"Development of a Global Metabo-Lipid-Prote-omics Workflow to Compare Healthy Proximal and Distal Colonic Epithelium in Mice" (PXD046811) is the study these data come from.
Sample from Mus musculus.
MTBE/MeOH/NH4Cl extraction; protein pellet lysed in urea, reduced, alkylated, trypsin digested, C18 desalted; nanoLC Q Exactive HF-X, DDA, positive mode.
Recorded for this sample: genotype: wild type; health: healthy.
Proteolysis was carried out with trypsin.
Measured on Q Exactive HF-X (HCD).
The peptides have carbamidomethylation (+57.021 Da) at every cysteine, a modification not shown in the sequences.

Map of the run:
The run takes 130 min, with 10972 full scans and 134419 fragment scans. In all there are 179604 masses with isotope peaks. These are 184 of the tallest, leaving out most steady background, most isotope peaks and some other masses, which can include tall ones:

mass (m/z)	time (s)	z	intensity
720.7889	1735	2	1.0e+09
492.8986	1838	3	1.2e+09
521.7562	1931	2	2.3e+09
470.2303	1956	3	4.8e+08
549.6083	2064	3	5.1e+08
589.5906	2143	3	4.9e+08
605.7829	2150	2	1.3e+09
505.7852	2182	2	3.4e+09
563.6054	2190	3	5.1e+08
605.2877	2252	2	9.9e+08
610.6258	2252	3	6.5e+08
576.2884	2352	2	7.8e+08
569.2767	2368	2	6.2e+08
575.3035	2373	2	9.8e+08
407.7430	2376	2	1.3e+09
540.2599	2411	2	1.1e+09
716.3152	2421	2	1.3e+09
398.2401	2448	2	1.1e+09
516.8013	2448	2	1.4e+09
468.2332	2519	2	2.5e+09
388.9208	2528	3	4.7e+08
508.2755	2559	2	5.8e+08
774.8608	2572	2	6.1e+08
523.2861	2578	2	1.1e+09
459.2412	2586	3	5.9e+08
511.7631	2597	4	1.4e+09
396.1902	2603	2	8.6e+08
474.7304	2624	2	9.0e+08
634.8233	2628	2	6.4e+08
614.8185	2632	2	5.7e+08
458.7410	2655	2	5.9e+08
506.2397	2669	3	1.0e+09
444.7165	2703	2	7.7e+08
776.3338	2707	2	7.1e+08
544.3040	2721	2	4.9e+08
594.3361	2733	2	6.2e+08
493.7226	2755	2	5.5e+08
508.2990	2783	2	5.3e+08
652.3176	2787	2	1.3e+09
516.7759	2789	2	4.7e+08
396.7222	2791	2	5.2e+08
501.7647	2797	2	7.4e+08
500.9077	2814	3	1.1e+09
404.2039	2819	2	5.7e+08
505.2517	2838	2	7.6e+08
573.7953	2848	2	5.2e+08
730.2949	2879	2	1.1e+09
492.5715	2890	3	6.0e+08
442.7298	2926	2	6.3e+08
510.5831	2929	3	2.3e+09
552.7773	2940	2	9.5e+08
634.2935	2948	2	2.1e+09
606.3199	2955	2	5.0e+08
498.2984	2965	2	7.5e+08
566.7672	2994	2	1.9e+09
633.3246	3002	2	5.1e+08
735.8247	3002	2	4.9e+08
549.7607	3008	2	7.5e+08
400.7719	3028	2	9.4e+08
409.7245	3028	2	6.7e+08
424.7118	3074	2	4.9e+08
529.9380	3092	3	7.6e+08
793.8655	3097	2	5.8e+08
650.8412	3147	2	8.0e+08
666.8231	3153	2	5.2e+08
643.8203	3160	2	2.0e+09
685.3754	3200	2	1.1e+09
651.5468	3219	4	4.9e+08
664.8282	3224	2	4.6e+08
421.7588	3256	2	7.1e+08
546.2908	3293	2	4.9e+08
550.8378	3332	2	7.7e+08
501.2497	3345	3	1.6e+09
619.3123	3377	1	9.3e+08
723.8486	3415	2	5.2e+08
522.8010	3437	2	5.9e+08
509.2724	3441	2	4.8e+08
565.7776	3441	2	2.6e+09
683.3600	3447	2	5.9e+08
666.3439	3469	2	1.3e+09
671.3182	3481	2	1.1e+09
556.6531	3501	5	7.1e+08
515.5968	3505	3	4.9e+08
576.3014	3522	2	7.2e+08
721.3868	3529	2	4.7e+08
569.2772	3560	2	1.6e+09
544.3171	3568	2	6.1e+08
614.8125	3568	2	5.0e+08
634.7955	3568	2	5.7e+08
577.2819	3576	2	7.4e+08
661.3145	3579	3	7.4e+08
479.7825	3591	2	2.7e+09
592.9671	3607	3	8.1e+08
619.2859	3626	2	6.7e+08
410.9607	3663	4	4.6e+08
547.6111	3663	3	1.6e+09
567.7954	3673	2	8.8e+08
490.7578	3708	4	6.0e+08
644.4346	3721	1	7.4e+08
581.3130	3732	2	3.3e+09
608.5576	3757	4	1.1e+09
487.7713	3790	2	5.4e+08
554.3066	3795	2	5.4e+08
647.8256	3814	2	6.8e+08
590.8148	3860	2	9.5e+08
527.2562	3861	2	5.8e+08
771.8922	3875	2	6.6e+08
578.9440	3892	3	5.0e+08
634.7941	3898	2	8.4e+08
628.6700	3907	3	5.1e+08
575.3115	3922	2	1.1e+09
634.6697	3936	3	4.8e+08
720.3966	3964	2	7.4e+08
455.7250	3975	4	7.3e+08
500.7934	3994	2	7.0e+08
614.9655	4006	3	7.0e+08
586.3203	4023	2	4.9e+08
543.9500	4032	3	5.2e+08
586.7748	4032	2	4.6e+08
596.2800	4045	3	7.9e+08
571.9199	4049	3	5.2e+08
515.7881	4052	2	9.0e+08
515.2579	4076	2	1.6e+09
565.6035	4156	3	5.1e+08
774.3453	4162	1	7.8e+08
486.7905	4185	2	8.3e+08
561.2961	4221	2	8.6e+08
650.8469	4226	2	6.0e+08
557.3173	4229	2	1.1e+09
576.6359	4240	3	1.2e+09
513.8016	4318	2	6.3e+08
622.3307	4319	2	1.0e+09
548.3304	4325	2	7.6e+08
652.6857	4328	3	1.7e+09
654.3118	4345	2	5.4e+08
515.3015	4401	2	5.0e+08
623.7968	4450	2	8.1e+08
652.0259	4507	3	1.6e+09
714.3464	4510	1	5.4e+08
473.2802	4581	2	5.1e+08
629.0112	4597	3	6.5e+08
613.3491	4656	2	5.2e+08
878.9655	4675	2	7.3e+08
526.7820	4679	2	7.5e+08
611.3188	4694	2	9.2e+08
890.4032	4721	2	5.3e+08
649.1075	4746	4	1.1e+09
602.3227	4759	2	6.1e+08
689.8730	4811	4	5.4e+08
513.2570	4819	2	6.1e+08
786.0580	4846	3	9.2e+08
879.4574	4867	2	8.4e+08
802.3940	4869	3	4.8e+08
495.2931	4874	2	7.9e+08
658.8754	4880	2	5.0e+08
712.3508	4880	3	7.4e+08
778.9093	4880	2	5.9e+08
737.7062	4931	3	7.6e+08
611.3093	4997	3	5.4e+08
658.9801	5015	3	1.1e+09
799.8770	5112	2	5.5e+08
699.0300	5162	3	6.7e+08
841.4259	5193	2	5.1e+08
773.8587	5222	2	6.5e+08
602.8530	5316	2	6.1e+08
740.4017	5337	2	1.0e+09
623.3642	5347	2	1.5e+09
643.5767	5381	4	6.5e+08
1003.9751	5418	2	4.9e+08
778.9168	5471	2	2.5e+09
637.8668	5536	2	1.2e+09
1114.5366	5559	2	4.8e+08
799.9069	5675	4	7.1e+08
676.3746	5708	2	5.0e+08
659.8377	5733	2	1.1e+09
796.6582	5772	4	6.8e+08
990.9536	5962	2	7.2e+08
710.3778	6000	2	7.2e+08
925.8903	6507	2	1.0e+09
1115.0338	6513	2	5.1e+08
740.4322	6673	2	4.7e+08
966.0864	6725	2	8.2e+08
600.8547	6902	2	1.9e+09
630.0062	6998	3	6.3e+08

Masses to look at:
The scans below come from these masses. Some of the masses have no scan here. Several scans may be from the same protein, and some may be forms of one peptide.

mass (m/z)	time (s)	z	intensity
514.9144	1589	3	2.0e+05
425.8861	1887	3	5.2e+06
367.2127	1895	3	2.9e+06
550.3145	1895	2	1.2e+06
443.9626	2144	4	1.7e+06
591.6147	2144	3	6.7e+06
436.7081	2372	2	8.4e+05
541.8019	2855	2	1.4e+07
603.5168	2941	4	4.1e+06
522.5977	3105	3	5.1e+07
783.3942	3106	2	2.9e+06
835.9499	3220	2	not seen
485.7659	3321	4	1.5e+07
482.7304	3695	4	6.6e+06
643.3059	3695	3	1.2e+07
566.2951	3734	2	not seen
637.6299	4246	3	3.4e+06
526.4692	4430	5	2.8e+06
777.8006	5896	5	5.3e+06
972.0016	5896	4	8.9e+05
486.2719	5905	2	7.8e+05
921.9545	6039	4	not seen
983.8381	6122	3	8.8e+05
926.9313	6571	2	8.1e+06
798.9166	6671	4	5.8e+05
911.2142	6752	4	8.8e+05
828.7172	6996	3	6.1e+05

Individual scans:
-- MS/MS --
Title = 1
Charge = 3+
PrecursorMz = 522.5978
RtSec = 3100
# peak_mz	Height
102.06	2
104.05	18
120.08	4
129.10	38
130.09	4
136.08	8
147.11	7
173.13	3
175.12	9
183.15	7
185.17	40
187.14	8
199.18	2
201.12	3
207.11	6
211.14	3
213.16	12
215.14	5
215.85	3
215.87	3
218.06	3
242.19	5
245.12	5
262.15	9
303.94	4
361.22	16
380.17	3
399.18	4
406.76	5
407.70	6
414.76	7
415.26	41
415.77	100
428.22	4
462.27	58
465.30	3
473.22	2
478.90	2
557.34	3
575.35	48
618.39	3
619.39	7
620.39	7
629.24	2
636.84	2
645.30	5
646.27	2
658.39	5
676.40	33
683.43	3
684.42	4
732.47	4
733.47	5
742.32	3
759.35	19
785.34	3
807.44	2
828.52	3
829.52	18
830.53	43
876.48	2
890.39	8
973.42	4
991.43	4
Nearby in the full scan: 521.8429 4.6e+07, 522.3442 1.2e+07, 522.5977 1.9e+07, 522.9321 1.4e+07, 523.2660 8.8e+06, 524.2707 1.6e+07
Match: IKGCADNMTLTVSR (99%)
Source protein: PDZ and LIM domain protein 1 (Pdlim1, O70400)
Peak identities: 104.05 is imm M; 175.12 is y1+; 242.19 is b2+; 245.12 is y2-NH3+; 262.15 is y2+; 361.22 is y3+; 380.17 is b7++; 462.27 is y4+; 557.34 is y5-H2O+; 575.35 is y5+; 645.30 is b6+; 658.39 is y6-H2O+; 676.40 is y6+; 742.32 is b7-NH3+; 759.35 is b7+; 807.44 is y7+; 890.39 is b8+; 973.42 is b9-H2O+; 991.43 is b9+

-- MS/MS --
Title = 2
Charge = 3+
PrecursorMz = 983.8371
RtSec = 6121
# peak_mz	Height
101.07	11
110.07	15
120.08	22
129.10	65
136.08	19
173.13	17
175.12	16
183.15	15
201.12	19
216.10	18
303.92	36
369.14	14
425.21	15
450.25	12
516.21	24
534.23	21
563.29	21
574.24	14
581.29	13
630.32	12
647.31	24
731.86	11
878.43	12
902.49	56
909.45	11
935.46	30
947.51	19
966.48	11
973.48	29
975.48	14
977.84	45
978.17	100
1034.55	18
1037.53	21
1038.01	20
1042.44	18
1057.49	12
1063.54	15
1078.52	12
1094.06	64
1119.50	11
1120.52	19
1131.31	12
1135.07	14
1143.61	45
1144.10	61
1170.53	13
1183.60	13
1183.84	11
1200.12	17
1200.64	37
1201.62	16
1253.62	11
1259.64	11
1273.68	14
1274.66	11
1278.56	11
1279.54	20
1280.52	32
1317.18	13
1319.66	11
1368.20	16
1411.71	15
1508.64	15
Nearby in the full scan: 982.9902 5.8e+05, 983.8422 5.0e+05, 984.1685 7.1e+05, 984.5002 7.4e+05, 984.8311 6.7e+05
Match: QSTSFLVLQEILESDGKGDPNKPSGFR (90%)
Source protein: PDZ and LIM domain protein 1 (Pdlim1, O70400)
Peak identities: 101.07 is a1+; 120.08 is imm F; 175.12 is y1+; 216.10 is b2+; 534.23 is b5-NH3+; 563.29 is y5+; 630.32 is y12++; 647.31 is b6-NH3+; 902.49 is y8+; 973.48 is y18++; 977.84 is prec-H2O+++; 978.17 is prec-NH3+++; 1037.53 is y19++; 1057.49 is y10-NH3+; 1094.06 is y20++; 1135.07 is y21-NH3++; 1143.61 is y21++; 1200.12 is y22++; 1259.64 is y12+; 1273.68 is y23++; 1317.18 is y24++

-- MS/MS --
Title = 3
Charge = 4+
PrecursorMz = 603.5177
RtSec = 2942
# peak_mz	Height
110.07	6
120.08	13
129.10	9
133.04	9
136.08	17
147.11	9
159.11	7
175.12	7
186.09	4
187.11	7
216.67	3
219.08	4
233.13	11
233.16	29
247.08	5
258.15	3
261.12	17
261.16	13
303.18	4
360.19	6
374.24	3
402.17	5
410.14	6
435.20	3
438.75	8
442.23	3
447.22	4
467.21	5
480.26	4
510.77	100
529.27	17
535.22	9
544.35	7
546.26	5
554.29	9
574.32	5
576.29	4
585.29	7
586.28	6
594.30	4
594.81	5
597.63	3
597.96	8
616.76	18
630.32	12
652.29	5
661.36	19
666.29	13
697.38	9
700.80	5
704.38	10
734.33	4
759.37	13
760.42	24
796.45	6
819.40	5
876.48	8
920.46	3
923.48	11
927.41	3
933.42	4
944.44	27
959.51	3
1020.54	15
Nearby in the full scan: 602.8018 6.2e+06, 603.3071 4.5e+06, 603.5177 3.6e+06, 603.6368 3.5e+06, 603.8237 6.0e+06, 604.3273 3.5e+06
Match: DHHRHPECYVCTDCGINLK (99%)
Source protein: PDZ and LIM domain protein 1 (Pdlim1, O70400)
Peak identities: 110.07 is imm H; 129.10 is y1-H2O+; 133.04 is imm C(cam); 136.08 is imm Y; 147.11 is y1+; 374.24 is y3+; 535.22 is b8++; 544.35 is y5+; 616.76 is b9++; 666.29 is b10++; 704.38 is y6+; 819.40 is y7+; 920.46 is y8+
Probably mixed in: DMYVNTIGHR (2+, m/z 603.29): 175.12 is y1+; 247.08 is b2+; 410.14 is b3+; 697.38 is y6+; 796.45 is y7+; 959.51 is y8+

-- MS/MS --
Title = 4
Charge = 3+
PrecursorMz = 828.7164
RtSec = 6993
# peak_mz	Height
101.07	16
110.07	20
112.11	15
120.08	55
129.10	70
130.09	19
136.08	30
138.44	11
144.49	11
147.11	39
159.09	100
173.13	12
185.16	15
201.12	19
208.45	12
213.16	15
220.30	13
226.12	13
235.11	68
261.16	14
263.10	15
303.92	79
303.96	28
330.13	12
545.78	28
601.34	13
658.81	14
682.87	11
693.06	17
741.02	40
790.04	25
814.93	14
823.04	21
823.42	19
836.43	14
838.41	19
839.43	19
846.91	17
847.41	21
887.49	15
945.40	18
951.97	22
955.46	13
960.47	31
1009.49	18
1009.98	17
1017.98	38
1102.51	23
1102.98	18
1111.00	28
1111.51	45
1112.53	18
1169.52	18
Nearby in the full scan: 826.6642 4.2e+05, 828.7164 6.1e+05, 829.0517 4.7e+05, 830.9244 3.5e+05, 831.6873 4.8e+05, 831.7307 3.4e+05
Match: DFWDNLEKETDWVRQEMNK via the M+1 peak (90%)
Source protein: Apolipoprotein A-I (Apoa1, Q00623)
Peak identities: 101.07 is imm Q; 120.08 is imm F; 129.10 is y1-H2O+; 130.09 is y1-NH3+; 147.11 is y1+; 159.09 is imm W; 235.11 is a2+; 261.16 is y2+; 263.10 is b2+; 545.78 is y8++; 741.02 is y17+++; 790.04 is y18+++; 846.91 is y13++; 847.41 is y13++ M+1; 951.97 is y15-NH3++; 960.47 is y15++; 1017.98 is y16++; 1102.51 is y17-NH3++; 1102.98 is b17-H2O++

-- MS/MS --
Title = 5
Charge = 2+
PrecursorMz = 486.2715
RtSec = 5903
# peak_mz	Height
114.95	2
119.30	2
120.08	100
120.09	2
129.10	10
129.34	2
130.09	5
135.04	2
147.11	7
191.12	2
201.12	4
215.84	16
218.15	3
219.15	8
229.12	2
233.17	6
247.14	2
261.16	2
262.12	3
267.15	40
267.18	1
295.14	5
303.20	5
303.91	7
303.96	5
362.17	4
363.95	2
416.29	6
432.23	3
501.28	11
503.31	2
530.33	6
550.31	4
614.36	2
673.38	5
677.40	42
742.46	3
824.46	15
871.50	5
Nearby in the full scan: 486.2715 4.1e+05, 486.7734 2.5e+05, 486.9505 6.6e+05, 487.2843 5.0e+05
Match: FFFNLGVK (99%)
Source protein: OTU domain-containing protein 4 (Otud4, B2RRE7)
Peak identities: 120.08 is imm F; 129.10 is y1-H2O+; 130.09 is y1-NH3+; 147.11 is y1+; 262.12 is int. FN; 267.15 is a2+; 295.14 is b2+; 303.20 is y3+; 416.29 is y4+; 432.23 is int. FNLG; 530.33 is y5+; 677.40 is y6+; 824.46 is y7+

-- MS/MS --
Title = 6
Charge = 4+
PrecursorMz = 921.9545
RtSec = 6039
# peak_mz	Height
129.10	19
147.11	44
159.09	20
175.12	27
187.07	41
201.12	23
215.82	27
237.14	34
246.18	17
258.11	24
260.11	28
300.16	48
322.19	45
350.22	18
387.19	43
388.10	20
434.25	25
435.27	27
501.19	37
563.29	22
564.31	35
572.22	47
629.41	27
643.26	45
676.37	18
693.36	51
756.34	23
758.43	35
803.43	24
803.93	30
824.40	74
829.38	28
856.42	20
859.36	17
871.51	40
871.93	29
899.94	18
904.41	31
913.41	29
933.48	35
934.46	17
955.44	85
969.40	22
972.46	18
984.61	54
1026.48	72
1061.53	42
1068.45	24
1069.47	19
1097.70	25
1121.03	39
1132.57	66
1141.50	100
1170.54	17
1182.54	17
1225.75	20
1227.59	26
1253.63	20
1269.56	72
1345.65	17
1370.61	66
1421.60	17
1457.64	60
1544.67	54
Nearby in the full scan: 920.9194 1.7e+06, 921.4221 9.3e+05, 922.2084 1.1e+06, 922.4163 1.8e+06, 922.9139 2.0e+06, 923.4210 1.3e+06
Match: VHIEFTEGEDKITLEGPTEDVNVAQEQIEGMVK (90%)
Source protein: Vigilin (Hdlbp, Q8VDJ3)
Peak identities: 129.10 is y1-H2O+; 147.11 is y1+; 237.14 is b2+; 246.18 is y2+; 350.22 is b3+; 434.25 is y4+; 563.29 is y5+; 676.37 is y6+; 856.42 is b7+; 899.94 is b16++; 933.48 is y8+; 1061.53 is y9+; 1121.03 is b20++; 1132.57 is y10+; 1227.59 is b22++
Probably mixed in: GEISSTQDAMMEEIFR (2+, m/z 922.41): 175.12 is y1+; 187.07 is b2+; 300.16 is b3+; 322.19 is y2+; 387.19 is b4+; 435.27 is y3+; 564.31 is y4+; 693.36 is y5+; 824.40 is y6+; 955.44 is y7+; 1026.48 is y8+; 1141.50 is y9+; 1269.56 is y10+; 1370.61 is y11+; 1457.64 is y12+; 1544.67 is y13+

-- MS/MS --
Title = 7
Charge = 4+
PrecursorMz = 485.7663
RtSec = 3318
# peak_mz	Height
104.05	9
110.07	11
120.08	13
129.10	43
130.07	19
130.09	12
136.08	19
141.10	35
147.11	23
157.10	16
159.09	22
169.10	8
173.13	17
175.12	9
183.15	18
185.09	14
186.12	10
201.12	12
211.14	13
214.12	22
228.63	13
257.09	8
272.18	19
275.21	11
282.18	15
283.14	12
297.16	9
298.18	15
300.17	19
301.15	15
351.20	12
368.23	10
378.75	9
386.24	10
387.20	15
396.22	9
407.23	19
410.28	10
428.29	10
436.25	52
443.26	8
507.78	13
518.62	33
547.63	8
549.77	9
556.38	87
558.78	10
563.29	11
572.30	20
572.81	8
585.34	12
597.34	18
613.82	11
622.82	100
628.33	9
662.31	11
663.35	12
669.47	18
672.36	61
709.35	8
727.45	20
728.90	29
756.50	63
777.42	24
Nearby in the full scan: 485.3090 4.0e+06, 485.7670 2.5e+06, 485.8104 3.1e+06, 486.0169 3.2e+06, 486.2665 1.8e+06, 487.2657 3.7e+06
Match: IWSPLVTEEGKRHPYK (99%)
Source protein: PDZ and LIM domain protein 1 (Pdlim1, O70400)
Peak identities: 110.07 is imm H; 129.10 is y1-H2O+; 130.09 is y1-NH3+; 136.08 is imm Y; 147.11 is y1+; 157.10 is int. SP-CO; 159.09 is imm W; 173.13 is int. VT-CO; 183.15 is int. PL-CO; 185.09 is int. SP; 186.12 is int. GK; 201.12 is int. VT; 211.14 is int. PL; 272.18 is a2+; 298.18 is int. SPL; 300.17 is b2+; 387.20 is b3+; 407.23 is y3+; 443.26 is y7++; 507.78 is y8++; 518.62 is y13+++; 547.63 is y14+++; 563.29 is y9-H2O++; 572.30 is y9++; 597.34 is b5+; 613.82 is y10-H2O++; 622.82 is y10++; 663.35 is y11-H2O++; 672.36 is y11++; 728.90 is y12++; 777.42 is y13++
Probably mixed in: GGVSLPALKK (2+, m/z 485.31): 214.12 is b3+; 275.21 is y2+; 301.15 is b4+; 556.38 is y5+; 669.47 is y6+; 756.50 is y7+

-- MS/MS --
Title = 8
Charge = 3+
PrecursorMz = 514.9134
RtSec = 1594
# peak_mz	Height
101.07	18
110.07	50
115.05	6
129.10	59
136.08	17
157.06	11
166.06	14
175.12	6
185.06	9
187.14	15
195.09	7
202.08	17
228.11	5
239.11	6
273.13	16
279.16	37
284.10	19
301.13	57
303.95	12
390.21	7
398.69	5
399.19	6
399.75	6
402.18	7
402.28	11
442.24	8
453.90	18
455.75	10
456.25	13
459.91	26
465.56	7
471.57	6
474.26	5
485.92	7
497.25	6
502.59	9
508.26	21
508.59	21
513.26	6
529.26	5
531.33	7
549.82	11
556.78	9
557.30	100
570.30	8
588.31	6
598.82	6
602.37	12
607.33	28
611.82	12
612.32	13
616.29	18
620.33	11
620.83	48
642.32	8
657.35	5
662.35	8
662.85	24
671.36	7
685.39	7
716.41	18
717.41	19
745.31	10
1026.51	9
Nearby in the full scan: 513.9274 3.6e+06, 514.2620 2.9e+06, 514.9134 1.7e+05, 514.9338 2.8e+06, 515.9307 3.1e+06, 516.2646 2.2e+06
Match: none found

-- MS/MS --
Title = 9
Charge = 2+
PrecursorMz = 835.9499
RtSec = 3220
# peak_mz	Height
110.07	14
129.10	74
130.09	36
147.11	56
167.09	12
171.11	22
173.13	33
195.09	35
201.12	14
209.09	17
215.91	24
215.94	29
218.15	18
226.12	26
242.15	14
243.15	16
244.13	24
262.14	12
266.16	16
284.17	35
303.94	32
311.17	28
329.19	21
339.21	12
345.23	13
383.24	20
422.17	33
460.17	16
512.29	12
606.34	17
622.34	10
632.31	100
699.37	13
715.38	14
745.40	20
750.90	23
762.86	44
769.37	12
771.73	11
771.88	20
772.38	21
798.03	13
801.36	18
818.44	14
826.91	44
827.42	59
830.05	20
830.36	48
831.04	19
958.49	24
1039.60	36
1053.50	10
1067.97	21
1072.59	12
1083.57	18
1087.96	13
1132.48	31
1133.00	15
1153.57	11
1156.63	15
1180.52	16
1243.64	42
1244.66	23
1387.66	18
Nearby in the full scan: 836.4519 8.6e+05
Match: VAASVGNAQKLPICDK (99%)
Source protein: PDZ and LIM domain protein 1 (Pdlim1, O70400)
Peak identities: 129.10 is y1-H2O+; 130.09 is y1-NH3+; 147.11 is y1+; 171.11 is b2+; 242.15 is b3+; 244.13 is y2-H2O+; 262.14 is y2+; 311.17 is b4-H2O+; 329.19 is b4+; 422.17 is y3+; 622.34 is y11++; 632.31 is y5+; 715.38 is y13++; 745.40 is y6+; 750.90 is y14++; 1039.60 is b11+; 1072.59 is y9+; 1243.64 is y11+

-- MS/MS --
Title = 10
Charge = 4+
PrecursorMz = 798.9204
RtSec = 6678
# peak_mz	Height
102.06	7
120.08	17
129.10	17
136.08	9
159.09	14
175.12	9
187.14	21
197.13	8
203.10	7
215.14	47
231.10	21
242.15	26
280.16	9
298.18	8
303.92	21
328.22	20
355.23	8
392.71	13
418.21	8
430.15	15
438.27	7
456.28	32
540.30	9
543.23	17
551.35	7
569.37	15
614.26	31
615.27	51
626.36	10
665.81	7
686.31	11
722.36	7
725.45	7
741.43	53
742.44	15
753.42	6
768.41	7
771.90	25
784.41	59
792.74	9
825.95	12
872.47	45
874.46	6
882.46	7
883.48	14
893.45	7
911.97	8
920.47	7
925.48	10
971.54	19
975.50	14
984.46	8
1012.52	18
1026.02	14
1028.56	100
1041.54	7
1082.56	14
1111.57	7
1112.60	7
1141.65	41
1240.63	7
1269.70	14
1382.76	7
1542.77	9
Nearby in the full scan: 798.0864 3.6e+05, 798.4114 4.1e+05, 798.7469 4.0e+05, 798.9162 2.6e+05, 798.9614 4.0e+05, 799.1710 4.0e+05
Match: EKCEAAKEALEALVPVTIEVEVPFDLHR (90%)
Source protein: Vigilin (Hdlbp, Q8VDJ3)
Peak identities: 102.06 is a1+; 120.08 is imm F; 175.12 is y1+; 280.16 is int. PVT-H2O; 298.18 is int. PVT; 392.71 is y6++; 540.30 is int. PVTIE; 665.81 is b12++; 722.36 is b13++; 768.41 is y13-H2O++; 771.90 is b14++; 784.41 is y6+; 825.95 is y14++; 883.48 is y7+; 911.97 is b17-NH3++; 920.47 is b17++; 1012.52 is y8+; 1041.54 is b19++; 1082.56 is b20-NH3++; 1240.63 is y10+; 1542.77 is b14+
Probably mixed in: TLLQIGVMPLLNER (2+, m/z 798.96): 215.14 is b2+; 328.22 is b3+; 418.21 is y3+; 456.28 is b4+; 569.37 is b5+; 725.45 is b7+; 741.43 is y6+; 872.47 is y7+; 1028.56 is y9+; 1269.70 is y11+

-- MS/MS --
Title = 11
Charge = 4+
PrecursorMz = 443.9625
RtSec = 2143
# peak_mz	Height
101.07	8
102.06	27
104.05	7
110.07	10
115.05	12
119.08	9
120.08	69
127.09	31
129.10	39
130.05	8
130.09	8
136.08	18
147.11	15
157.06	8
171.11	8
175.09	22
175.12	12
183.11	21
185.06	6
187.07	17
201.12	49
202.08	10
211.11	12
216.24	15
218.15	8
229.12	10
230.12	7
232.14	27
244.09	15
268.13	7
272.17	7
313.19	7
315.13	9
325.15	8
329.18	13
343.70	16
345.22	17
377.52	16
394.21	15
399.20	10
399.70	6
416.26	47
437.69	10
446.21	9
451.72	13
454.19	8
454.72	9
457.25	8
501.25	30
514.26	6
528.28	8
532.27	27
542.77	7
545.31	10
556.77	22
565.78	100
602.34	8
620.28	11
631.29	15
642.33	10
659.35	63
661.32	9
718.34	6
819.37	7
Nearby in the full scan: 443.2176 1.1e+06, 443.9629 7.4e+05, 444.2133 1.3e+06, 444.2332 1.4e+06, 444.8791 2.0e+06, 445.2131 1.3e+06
Match: KYKDMNQFGEGEQAK (90%)
Source protein: Vigilin (Hdlbp, Q8VDJ3)
Peak identities: 101.07 is imm Q; 102.06 is imm E; 104.05 is imm M; 120.08 is imm F; 129.10 is y1-H2O+; 130.09 is y1-NH3+; 136.08 is imm Y; 147.11 is y1+; 201.12 is y2-NH3+; 218.15 is y2+; 244.09 is int. GEG; 315.13 is int. GEQ; 325.15 is b5-NH3++; 329.18 is y3-NH3+; 446.21 is b7-NH3++; 454.72 is b7++; 514.26 is y5-H2O+; 532.27 is y5+; 556.77 is b9++; 661.32 is y6+; 718.34 is y7+

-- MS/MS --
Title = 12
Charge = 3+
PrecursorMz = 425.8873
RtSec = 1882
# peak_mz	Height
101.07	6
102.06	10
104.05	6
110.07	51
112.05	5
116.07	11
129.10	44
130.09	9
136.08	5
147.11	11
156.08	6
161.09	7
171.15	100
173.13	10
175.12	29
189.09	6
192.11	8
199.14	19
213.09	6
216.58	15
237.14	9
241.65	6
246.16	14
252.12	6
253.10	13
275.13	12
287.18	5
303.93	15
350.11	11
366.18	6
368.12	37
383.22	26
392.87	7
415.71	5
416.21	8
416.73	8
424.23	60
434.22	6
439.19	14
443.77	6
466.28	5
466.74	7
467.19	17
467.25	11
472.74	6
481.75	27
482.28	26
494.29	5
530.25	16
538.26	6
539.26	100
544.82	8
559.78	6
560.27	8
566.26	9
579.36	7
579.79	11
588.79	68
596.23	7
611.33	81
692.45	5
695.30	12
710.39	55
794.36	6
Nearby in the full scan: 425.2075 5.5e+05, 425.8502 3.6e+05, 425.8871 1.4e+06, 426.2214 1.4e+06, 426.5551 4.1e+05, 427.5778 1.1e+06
Match: VVDDHVEVHAR (99%)
Source protein: Heat shock protein beta-6 (Hspb6, Q5EBG6)
Peak identities: 102.06 is imm E; 110.07 is imm H; 171.15 is a2+; 175.12 is y1+; 192.11 is y3++; 199.14 is b2+; 237.14 is int. HV; 241.65 is y4++; 246.16 is y2+; 253.10 is int. DH; 368.12 is int. DDH; 383.22 is y3+; 392.87 is y10+++; 424.23 is y7++; 467.19 is int. VDDH; 472.74 is y8-H2O++; 481.75 is y8++; 482.28 is y4+; 530.25 is y9-H2O++; 538.26 is a5+; 539.26 is y9++; 566.26 is b5+; 579.79 is y10-H2O++; 588.79 is y10++; 611.33 is y5+; 710.39 is y6+; 794.36 is b7+

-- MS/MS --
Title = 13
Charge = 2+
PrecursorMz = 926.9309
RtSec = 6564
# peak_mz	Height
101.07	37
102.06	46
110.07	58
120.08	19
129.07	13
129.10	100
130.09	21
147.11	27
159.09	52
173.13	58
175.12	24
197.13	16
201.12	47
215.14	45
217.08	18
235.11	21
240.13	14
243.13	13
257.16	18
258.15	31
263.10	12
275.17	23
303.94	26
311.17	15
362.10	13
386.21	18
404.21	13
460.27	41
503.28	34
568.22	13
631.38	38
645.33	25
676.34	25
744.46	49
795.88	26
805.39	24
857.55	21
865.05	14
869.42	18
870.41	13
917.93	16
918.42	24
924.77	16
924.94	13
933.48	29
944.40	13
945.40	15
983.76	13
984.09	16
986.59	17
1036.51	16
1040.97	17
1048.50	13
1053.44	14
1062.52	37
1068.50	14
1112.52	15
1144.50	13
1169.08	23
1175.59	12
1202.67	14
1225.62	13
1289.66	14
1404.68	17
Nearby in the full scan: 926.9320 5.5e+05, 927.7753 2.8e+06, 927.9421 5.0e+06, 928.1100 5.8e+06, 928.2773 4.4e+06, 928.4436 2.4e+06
Match: DFWDNLEKETDWVR (99%)
Source protein: Apolipoprotein A-I (Apoa1, Q00623)
Peak identities: 102.06 is imm E; 120.08 is imm F; 159.09 is imm W; 175.12 is y1+; 235.11 is a2+; 257.16 is y2-NH3+; 263.10 is b2+; 460.27 is y3+; 645.33 is y10++; 676.34 is y5+; 795.88 is y12++; 805.39 is y6+; 869.42 is y13++; 917.93 is prec-H2O++; 918.42 is prec-NH3++; 933.48 is y7+; 1062.52 is y8+; 1289.66 is y10+; 1404.68 is y11+

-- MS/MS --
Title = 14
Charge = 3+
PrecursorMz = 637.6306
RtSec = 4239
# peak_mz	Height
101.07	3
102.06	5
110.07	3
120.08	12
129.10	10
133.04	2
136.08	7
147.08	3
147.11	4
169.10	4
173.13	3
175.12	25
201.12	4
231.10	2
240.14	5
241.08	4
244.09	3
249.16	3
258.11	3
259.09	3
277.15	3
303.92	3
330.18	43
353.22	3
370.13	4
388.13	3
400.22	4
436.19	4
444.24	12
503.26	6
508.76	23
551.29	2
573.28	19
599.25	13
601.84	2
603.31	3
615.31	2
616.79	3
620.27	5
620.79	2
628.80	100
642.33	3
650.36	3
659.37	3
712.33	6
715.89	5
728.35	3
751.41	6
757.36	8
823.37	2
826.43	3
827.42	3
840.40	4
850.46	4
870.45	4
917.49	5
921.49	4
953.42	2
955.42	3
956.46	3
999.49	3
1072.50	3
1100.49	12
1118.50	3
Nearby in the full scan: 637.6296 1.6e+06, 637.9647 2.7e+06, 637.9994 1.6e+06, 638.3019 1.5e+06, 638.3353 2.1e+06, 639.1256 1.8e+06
Match: [Gln->pyro-Glu]-QKGHFFVEDQIYCEK (99%)
Source protein: PDZ and LIM domain protein 1 (Pdlim1, O70400)
Peak identities: 101.07 is imm Q; 102.06 is imm E; 110.07 is imm H; 120.08 is imm F; 129.10 is y1-H2O+; 133.04 is imm C(cam); 136.08 is imm Y; 147.11 is y1+; 240.14 is b2+; 436.19 is y3+; 599.25 is y4+; 712.33 is y5+; 728.35 is b6+; 823.37 is y6-NH3+; 827.42 is b7+; 840.40 is y6+; 955.42 is y7+; 956.46 is b8+
Probably mixed in: TKSTGGAPTFNVTVTMTAK (3+, m/z 638.00): 551.29 is y5+; 603.31 is b7+; 650.36 is y6+; 751.41 is y7+

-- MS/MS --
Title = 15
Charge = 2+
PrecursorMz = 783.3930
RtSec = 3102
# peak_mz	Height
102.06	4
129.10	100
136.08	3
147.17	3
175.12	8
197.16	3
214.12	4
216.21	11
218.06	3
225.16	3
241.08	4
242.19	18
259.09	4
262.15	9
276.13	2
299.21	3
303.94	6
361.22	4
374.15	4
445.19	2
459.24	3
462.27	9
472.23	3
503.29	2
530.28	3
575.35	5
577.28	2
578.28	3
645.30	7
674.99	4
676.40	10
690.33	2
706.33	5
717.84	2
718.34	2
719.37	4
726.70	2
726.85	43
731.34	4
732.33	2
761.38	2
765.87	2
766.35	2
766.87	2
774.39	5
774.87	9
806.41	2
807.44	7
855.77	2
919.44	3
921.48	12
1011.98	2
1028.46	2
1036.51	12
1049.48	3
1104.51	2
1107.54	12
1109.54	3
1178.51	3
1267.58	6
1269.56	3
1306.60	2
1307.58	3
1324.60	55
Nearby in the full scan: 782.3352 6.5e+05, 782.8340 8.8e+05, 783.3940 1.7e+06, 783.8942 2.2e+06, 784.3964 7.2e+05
The same neutral mass as scan 1, at another charge and at about the same time. Recurring here: scan 1's b6+, y1+, y2+, y3+, y4+, y5+, y6+ and y7+.
Match: IKGCADNMTLTVSR (99%)
Source protein: PDZ and LIM domain protein 1 (Pdlim1, O70400)
Peak identities: 175.12 is y1+; 218.06 is int. GC; 225.16 is b2-NH3+; 242.19 is b2+; 262.15 is y2+; 299.21 is b3+; 361.22 is y3+; 459.24 is b4+; 462.27 is y4+; 530.28 is b5+; 575.35 is y5+; 645.30 is b6+; 676.40 is y6+; 717.84 is y13-H2O++; 718.34 is y13-NH3++; 726.85 is y13++; 774.39 is prec-H2O++; 774.87 is prec-NH3++; 807.44 is y7+; 921.48 is y8+; 1036.51 is y9+; 1104.51 is b10+; 1107.54 is y10+; 1267.58 is y11+; 1306.60 is y12-H2O+; 1307.58 is y12-NH3+; 1324.60 is y12+

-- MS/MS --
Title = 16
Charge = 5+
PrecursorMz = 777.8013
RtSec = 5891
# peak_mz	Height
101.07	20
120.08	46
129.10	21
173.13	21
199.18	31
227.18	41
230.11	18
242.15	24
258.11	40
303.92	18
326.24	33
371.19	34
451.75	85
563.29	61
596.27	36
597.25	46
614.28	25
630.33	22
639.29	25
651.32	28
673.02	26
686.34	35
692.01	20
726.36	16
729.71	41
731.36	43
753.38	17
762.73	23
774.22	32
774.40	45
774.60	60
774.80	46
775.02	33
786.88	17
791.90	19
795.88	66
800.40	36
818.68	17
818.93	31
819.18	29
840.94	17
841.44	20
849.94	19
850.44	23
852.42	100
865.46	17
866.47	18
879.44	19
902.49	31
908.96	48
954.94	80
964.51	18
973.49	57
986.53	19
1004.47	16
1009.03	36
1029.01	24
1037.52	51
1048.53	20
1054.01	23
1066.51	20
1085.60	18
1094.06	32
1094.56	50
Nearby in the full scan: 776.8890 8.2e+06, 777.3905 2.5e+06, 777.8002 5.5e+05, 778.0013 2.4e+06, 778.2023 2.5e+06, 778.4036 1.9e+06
Compared with scan 2, the neutral mass is about 935.48 Da heavier. Recurring here: that scan's y5+, y8+, y12++, y18++, y19++ and y20++.
Match: QELNEPPKQSTSFLVLQEILESDGKGDPNKPSGFR (90%)
Source protein: PDZ and LIM domain protein 1 (Pdlim1, O70400)
Peak identities: 101.07 is a1+; 120.08 is imm F; 199.18 is int. IL-CO; 227.18 is int. IL; 230.11 is a2+; 242.15 is int. LQ; 258.11 is b2+; 326.24 is int. LVL; 371.19 is b3+; 451.75 is y8++; 563.29 is y5+; 596.27 is b5-H2O+; 597.25 is b5-NH3+; 614.28 is b5+; 630.33 is y12++; 692.01 is y19+++; 729.71 is y20+++; 731.36 is y14++; 762.73 is y21+++; 774.40 is prec-NH3^5; 774.60 is prec-NH3^5 M+1; 774.80 is prec-NH3^5 M+2; 791.90 is b14-NH3++; 795.88 is y15++; 800.40 is b14++; 840.94 is b15-H2O++; 841.44 is b15-H2O++ M+1; 849.94 is b15++; 850.44 is b15++ M+1; 852.42 is y16++; 902.49 is y8+; 908.96 is y17++; 973.49 is y18++; 1029.01 is y19-NH3++; 1037.52 is y19++; 1094.06 is y20++; 1094.56 is y20++ M+1

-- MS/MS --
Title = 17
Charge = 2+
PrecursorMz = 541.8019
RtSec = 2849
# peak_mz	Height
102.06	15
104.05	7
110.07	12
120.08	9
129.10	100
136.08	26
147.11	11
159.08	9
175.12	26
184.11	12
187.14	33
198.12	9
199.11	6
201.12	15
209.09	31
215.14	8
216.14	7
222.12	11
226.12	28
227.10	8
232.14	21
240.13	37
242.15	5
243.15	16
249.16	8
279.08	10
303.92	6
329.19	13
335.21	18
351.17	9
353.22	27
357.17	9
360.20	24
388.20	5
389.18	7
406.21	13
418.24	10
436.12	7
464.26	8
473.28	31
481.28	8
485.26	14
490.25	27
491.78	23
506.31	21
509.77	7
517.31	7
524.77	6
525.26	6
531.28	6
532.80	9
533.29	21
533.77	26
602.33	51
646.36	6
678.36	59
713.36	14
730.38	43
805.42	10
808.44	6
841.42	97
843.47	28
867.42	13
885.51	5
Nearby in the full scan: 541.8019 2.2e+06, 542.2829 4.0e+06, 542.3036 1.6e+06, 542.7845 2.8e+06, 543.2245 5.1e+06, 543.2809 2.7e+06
Match: [Gln->pyro-Glu]-QKLQELQGR (99%)
Source protein: Apolipoprotein A-I (Apoa1, Q00623)
Peak identities: 102.06 is imm E; 175.12 is y1+; 222.12 is b2-H2O+; 232.14 is y2+; 240.13 is b2+; 335.21 is b3-H2O+; 353.22 is b3+; 360.20 is y3+; 473.28 is y4+; 481.28 is b4+; 532.80 is prec-H2O++; 533.29 is prec-NH3++; 602.33 is y5+; 713.36 is y6-NH3+; 730.38 is y6+; 843.47 is y7+

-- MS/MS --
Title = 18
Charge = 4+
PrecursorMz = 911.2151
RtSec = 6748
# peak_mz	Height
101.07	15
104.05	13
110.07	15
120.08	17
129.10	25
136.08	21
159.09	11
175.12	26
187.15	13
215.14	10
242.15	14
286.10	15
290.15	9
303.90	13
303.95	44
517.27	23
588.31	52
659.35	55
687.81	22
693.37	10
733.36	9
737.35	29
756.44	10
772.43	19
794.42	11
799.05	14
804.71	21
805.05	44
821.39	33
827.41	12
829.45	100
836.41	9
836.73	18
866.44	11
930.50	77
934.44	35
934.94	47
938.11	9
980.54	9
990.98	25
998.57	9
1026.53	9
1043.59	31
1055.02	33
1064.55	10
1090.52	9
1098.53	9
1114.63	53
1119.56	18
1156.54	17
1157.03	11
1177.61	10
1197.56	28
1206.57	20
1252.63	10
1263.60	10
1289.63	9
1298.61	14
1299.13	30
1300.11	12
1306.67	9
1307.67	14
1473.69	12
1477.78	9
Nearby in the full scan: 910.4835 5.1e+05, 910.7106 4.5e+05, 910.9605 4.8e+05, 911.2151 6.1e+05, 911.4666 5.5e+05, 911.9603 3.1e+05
Match: KMMDEFEVNIHVPAPELQSDTIAITGLAANLDR via the M+3 peak (99%)
Source protein: Vigilin (Hdlbp, Q8VDJ3)
Peak identities: 101.07 is imm Q; 104.05 is imm M; 110.07 is imm H; 120.08 is imm F; 175.12 is y1+; 187.15 is int. TI-CO; 215.14 is int. TI; 242.15 is int. LQ; 290.15 is y2+; 517.27 is y4+; 588.31 is y5+; 659.35 is y6+; 687.81 is b11++; 737.35 is b12++; 772.43 is y7+; 804.71 is b21+++; 805.05 is b21+++ M+1; 821.39 is b14++; 829.45 is y8+; 930.50 is y9+; 934.44 is b16++; 934.94 is b16++ M+1; 990.98 is b17++; 1026.53 is y20-NH3++; 1043.59 is y10+; 1055.02 is b18++; 1098.53 is b19++; 1114.63 is y11+; 1197.56 is b21-H2O++; 1206.57 is b21++; 1289.63 is b23-H2O++; 1298.61 is b23++; 1473.69 is b12+

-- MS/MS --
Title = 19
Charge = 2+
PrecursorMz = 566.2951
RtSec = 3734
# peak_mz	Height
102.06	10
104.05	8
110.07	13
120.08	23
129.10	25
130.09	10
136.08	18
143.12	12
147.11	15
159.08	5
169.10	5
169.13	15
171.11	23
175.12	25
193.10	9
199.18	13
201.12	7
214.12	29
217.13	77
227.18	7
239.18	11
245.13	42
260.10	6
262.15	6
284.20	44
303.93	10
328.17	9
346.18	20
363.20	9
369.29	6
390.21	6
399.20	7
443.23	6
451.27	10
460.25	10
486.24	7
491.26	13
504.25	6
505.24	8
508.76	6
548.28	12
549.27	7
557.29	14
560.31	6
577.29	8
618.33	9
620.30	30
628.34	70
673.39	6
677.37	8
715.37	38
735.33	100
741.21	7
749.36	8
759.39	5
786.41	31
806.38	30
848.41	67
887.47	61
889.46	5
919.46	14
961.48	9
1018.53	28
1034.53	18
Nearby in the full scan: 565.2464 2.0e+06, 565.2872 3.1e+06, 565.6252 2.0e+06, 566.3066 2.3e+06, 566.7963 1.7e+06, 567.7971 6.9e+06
Match: PFTASPAPSTR (99%)
Source protein: PDZ and LIM domain protein 1 (Pdlim1, O70400)
Peak identities: 120.08 is imm F; 159.08 is int. AS; 169.10 is int. PA; 175.12 is y1+; 217.13 is a2+; 245.13 is b2+; 328.17 is b3-H2O+; 346.18 is b3+; 363.20 is y3+; 399.20 is b4-H2O+; 443.23 is y4-NH3+; 460.25 is y4+; 486.24 is b5-H2O+; 504.25 is b5+; 508.76 is y10-H2O++; 557.29 is prec-H2O++; 628.34 is y6+; 715.37 is y7+; 786.41 is y8+; 1034.53 is y10+

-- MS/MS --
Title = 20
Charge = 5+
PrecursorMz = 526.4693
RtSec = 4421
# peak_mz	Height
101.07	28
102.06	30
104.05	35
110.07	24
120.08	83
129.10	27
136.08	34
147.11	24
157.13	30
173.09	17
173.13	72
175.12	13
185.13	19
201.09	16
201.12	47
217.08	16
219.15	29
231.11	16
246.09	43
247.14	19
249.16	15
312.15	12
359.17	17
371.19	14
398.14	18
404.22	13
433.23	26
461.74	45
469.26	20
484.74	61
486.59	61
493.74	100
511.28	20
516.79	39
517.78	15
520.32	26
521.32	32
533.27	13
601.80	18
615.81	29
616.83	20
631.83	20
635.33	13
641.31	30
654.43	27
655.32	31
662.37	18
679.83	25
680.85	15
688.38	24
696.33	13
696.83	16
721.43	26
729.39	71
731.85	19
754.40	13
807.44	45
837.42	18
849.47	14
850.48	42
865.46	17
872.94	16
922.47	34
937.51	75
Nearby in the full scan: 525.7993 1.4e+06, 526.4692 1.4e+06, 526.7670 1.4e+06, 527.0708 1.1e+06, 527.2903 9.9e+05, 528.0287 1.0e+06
Match: HPYKMNLASEPQEVLHIGSAHNR (90%); YRGQHVTGSPFQFTVGPLGEGGAHK via the M+1 peak (5%)
Source protein: PDZ and LIM domain protein 1 (Pdlim1, O70400)
Peak identities for the leading candidate: 101.07 is imm Q; 102.06 is imm E; 104.05 is imm M; 110.07 is imm H; 136.08 is imm Y; 175.12 is y1+; 312.15 is y6-H2O++; 486.59 is y13+++; 616.83 is y11++; 641.31 is y6+; 729.39 is y13++; 754.40 is y7+; 837.42 is y15++; 872.94 is y16++

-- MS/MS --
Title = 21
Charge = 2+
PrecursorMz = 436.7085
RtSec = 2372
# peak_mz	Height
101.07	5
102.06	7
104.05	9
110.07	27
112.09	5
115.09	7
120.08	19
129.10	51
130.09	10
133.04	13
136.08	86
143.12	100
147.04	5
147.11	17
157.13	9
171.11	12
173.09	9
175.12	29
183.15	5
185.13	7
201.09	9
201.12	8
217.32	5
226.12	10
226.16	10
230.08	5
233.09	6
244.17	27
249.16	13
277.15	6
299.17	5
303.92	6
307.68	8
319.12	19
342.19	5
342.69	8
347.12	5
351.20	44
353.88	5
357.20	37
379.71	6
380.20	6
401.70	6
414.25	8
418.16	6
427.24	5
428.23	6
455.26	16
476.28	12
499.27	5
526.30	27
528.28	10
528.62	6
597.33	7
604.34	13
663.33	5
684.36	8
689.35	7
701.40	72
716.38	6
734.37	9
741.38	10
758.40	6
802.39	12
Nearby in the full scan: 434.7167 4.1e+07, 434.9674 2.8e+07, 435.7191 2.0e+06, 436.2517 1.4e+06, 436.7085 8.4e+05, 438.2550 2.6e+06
Match: CWAPNPK (90%)
Source protein: Inactive tyrosine-protein kinase 7 (Ptk7, Q8BKG3)
Peak identities: 129.10 is y1-H2O+; 130.09 is y1-NH3+; 133.04 is a1+; 147.11 is y1+; 226.16 is y2-H2O+; 244.17 is y2+; 319.12 is a2+; 347.12 is b2+; 418.16 is b3+; 455.26 is y4+; 526.30 is y5+

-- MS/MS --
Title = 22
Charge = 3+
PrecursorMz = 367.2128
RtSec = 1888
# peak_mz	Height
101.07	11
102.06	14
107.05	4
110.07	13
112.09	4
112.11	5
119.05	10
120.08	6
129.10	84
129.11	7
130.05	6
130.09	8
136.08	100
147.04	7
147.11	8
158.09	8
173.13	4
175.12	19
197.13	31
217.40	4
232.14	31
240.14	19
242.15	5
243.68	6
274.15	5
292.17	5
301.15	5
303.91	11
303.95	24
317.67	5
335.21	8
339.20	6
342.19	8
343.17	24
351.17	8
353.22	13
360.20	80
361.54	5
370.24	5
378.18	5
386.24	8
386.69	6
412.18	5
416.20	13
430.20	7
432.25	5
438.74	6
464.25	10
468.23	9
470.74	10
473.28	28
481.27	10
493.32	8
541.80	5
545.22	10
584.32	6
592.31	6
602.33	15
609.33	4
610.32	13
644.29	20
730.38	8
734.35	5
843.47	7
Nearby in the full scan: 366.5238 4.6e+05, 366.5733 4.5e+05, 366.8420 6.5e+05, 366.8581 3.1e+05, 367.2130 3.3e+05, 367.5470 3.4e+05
Compared with scan 17, this peptide measures about 17.03 Da heavier. The peaks in common include that scan's y1+, y2+, y3+, y4+, y5+, y6+ and y7+. Shifted by that mass: that scan's b3+ to 370.24.
Match: QKLQELQGR (99%)
Source protein: Apolipoprotein A-I (Apoa1, Q00623)
Peak identities: 101.07 is a1+; 102.06 is imm E; 112.09 is imm R-NH3; 129.11 is imm R; 158.09 is y1-NH3+; 175.12 is y1+; 232.14 is y2+; 240.14 is b2-NH3+; 342.19 is y3-H2O+; 343.17 is y3-NH3+; 353.22 is b3-NH3+; 360.20 is y3+; 370.24 is b3+; 473.28 is y4+; 481.27 is b4-NH3+; 584.32 is y5-H2O+; 602.33 is y5+; 609.33 is b5-H2O+; 610.32 is b5-NH3+; 730.38 is y6+; 843.47 is y7+

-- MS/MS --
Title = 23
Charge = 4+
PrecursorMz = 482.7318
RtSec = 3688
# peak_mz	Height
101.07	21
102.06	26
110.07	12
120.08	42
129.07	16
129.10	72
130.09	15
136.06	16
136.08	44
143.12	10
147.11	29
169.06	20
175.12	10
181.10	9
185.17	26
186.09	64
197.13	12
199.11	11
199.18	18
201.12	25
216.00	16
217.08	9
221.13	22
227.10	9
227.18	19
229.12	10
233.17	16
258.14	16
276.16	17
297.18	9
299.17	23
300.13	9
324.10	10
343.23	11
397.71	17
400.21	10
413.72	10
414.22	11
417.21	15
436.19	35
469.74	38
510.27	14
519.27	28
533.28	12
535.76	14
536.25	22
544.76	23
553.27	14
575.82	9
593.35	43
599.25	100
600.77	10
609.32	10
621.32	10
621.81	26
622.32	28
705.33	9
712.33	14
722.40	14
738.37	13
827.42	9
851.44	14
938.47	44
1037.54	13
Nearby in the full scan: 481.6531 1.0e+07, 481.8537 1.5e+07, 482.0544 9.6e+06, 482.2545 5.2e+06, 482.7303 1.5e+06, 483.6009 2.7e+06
Against scan 14, the neutral mass is about 17.03 Da heavier. Shared peaks include that scan's y1+, y3+, y4+ and y5+.
Match: QKGHFFVEDQIYCEK (90%)
Source protein: PDZ and LIM domain protein 1 (Pdlim1, O70400)
Peak identities: 101.07 is a1+; 102.06 is imm E; 110.07 is imm H; 120.08 is imm F; 129.10 is y1-H2O+; 130.09 is y1-NH3+; 136.08 is imm Y; 147.11 is y1+; 258.14 is y2-H2O+; 276.16 is y2+; 300.13 is y4++; 413.72 is b7-H2O++; 414.22 is b7-NH3++; 436.19 is y3+; 535.76 is b9-H2O++; 536.25 is b9-NH3++; 544.76 is b9++; 599.25 is y4+; 712.33 is y5+; 827.42 is b7-NH3+
Probably mixed in: GQLLVSEEPLHAR (3+, m/z 483.60): 175.12 is y1+; 186.09 is b2+; 299.17 is b3+; 593.35 is y5+; 722.40 is y6+; 851.44 is y7+; 938.47 is y8+; 1037.54 is y9+

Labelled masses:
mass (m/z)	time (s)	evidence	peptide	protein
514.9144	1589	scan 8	not assigned	-
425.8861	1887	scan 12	VVDDHVEVHAR	Hspb6
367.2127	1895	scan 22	QKLQELQGR	Apoa1
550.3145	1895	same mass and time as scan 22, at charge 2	QKLQELQGR	Apoa1
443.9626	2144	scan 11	KYKDMNQFGEGEQAK	Hdlbp
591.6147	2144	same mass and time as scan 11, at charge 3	KYKDMNQFGEGEQAK	Hdlbp
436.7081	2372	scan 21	CWAPNPK	Ptk7
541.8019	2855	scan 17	[Gln->pyro-Glu]-QKLQELQGR	Apoa1
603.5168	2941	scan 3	DHHRHPECYVCTDCGINLK	Pdlim1
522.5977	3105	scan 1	IKGCADNMTLTVSR	Pdlim1
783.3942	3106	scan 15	IKGCADNMTLTVSR	Pdlim1
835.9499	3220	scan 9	VAASVGNAQKLPICDK	Pdlim1
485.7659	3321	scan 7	IWSPLVTEEGKRHPYK	Pdlim1
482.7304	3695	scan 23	QKGHFFVEDQIYCEK	Pdlim1
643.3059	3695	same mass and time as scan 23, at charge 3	QKGHFFVEDQIYCEK	Pdlim1
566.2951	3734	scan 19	PFTASPAPSTR	Pdlim1
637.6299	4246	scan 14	[Gln->pyro-Glu]-QKGHFFVEDQIYCEK	Pdlim1
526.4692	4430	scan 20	HPYKMNLASEPQEVLHIGSAHNR	Pdlim1
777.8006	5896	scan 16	QELNEPPKQSTSFLVLQEILESDGKGDPNKPSGFR	Pdlim1
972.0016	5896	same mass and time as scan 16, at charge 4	QELNEPPKQSTSFLVLQEILESDGKGDPNKPSGFR	Pdlim1
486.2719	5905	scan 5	FFFNLGVK	Otud4
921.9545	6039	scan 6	VHIEFTEGEDKITLEGPTEDVNVAQEQIEGMVK	Hdlbp
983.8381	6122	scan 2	QSTSFLVLQEILESDGKGDPNKPSGFR	Pdlim1
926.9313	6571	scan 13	DFWDNLEKETDWVR	Apoa1
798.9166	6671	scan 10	EKCEAAKEALEALVPVTIEVEVPFDLHR	Hdlbp
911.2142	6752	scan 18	KMMDEFEVNIHVPAPELQSDTIAITGLAANLDR via the M+3 peak	Hdlbp
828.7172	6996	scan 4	DFWDNLEKETDWVRQEMNK via the M+1 peak	Apoa1

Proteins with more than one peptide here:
- Scans 1, 2, 3, 7, 9, 14, 15, 16, 19, 20 and 23: 9 peptides of PDZ and LIM domain protein 1 (Pdlim1, O70400). These scans cover residues 70-83, 88-122, 126-136, 202-236, 245-260 and 274-307 of its 327 residues.
- Scans 4, 13, 17 and 22: 3 peptides of Apolipoprotein A-I (Apoa1, Q00623). These scans cover residues 93-111 and 155-163 of its 264 residues.
- Scans 6, 10, 11 and 18: 4 peptides of Vigilin (Hdlbp, Q8VDJ3). These scans cover residues 88-102, 397-429, 958-985 and 997-1029 of its 1268 residues.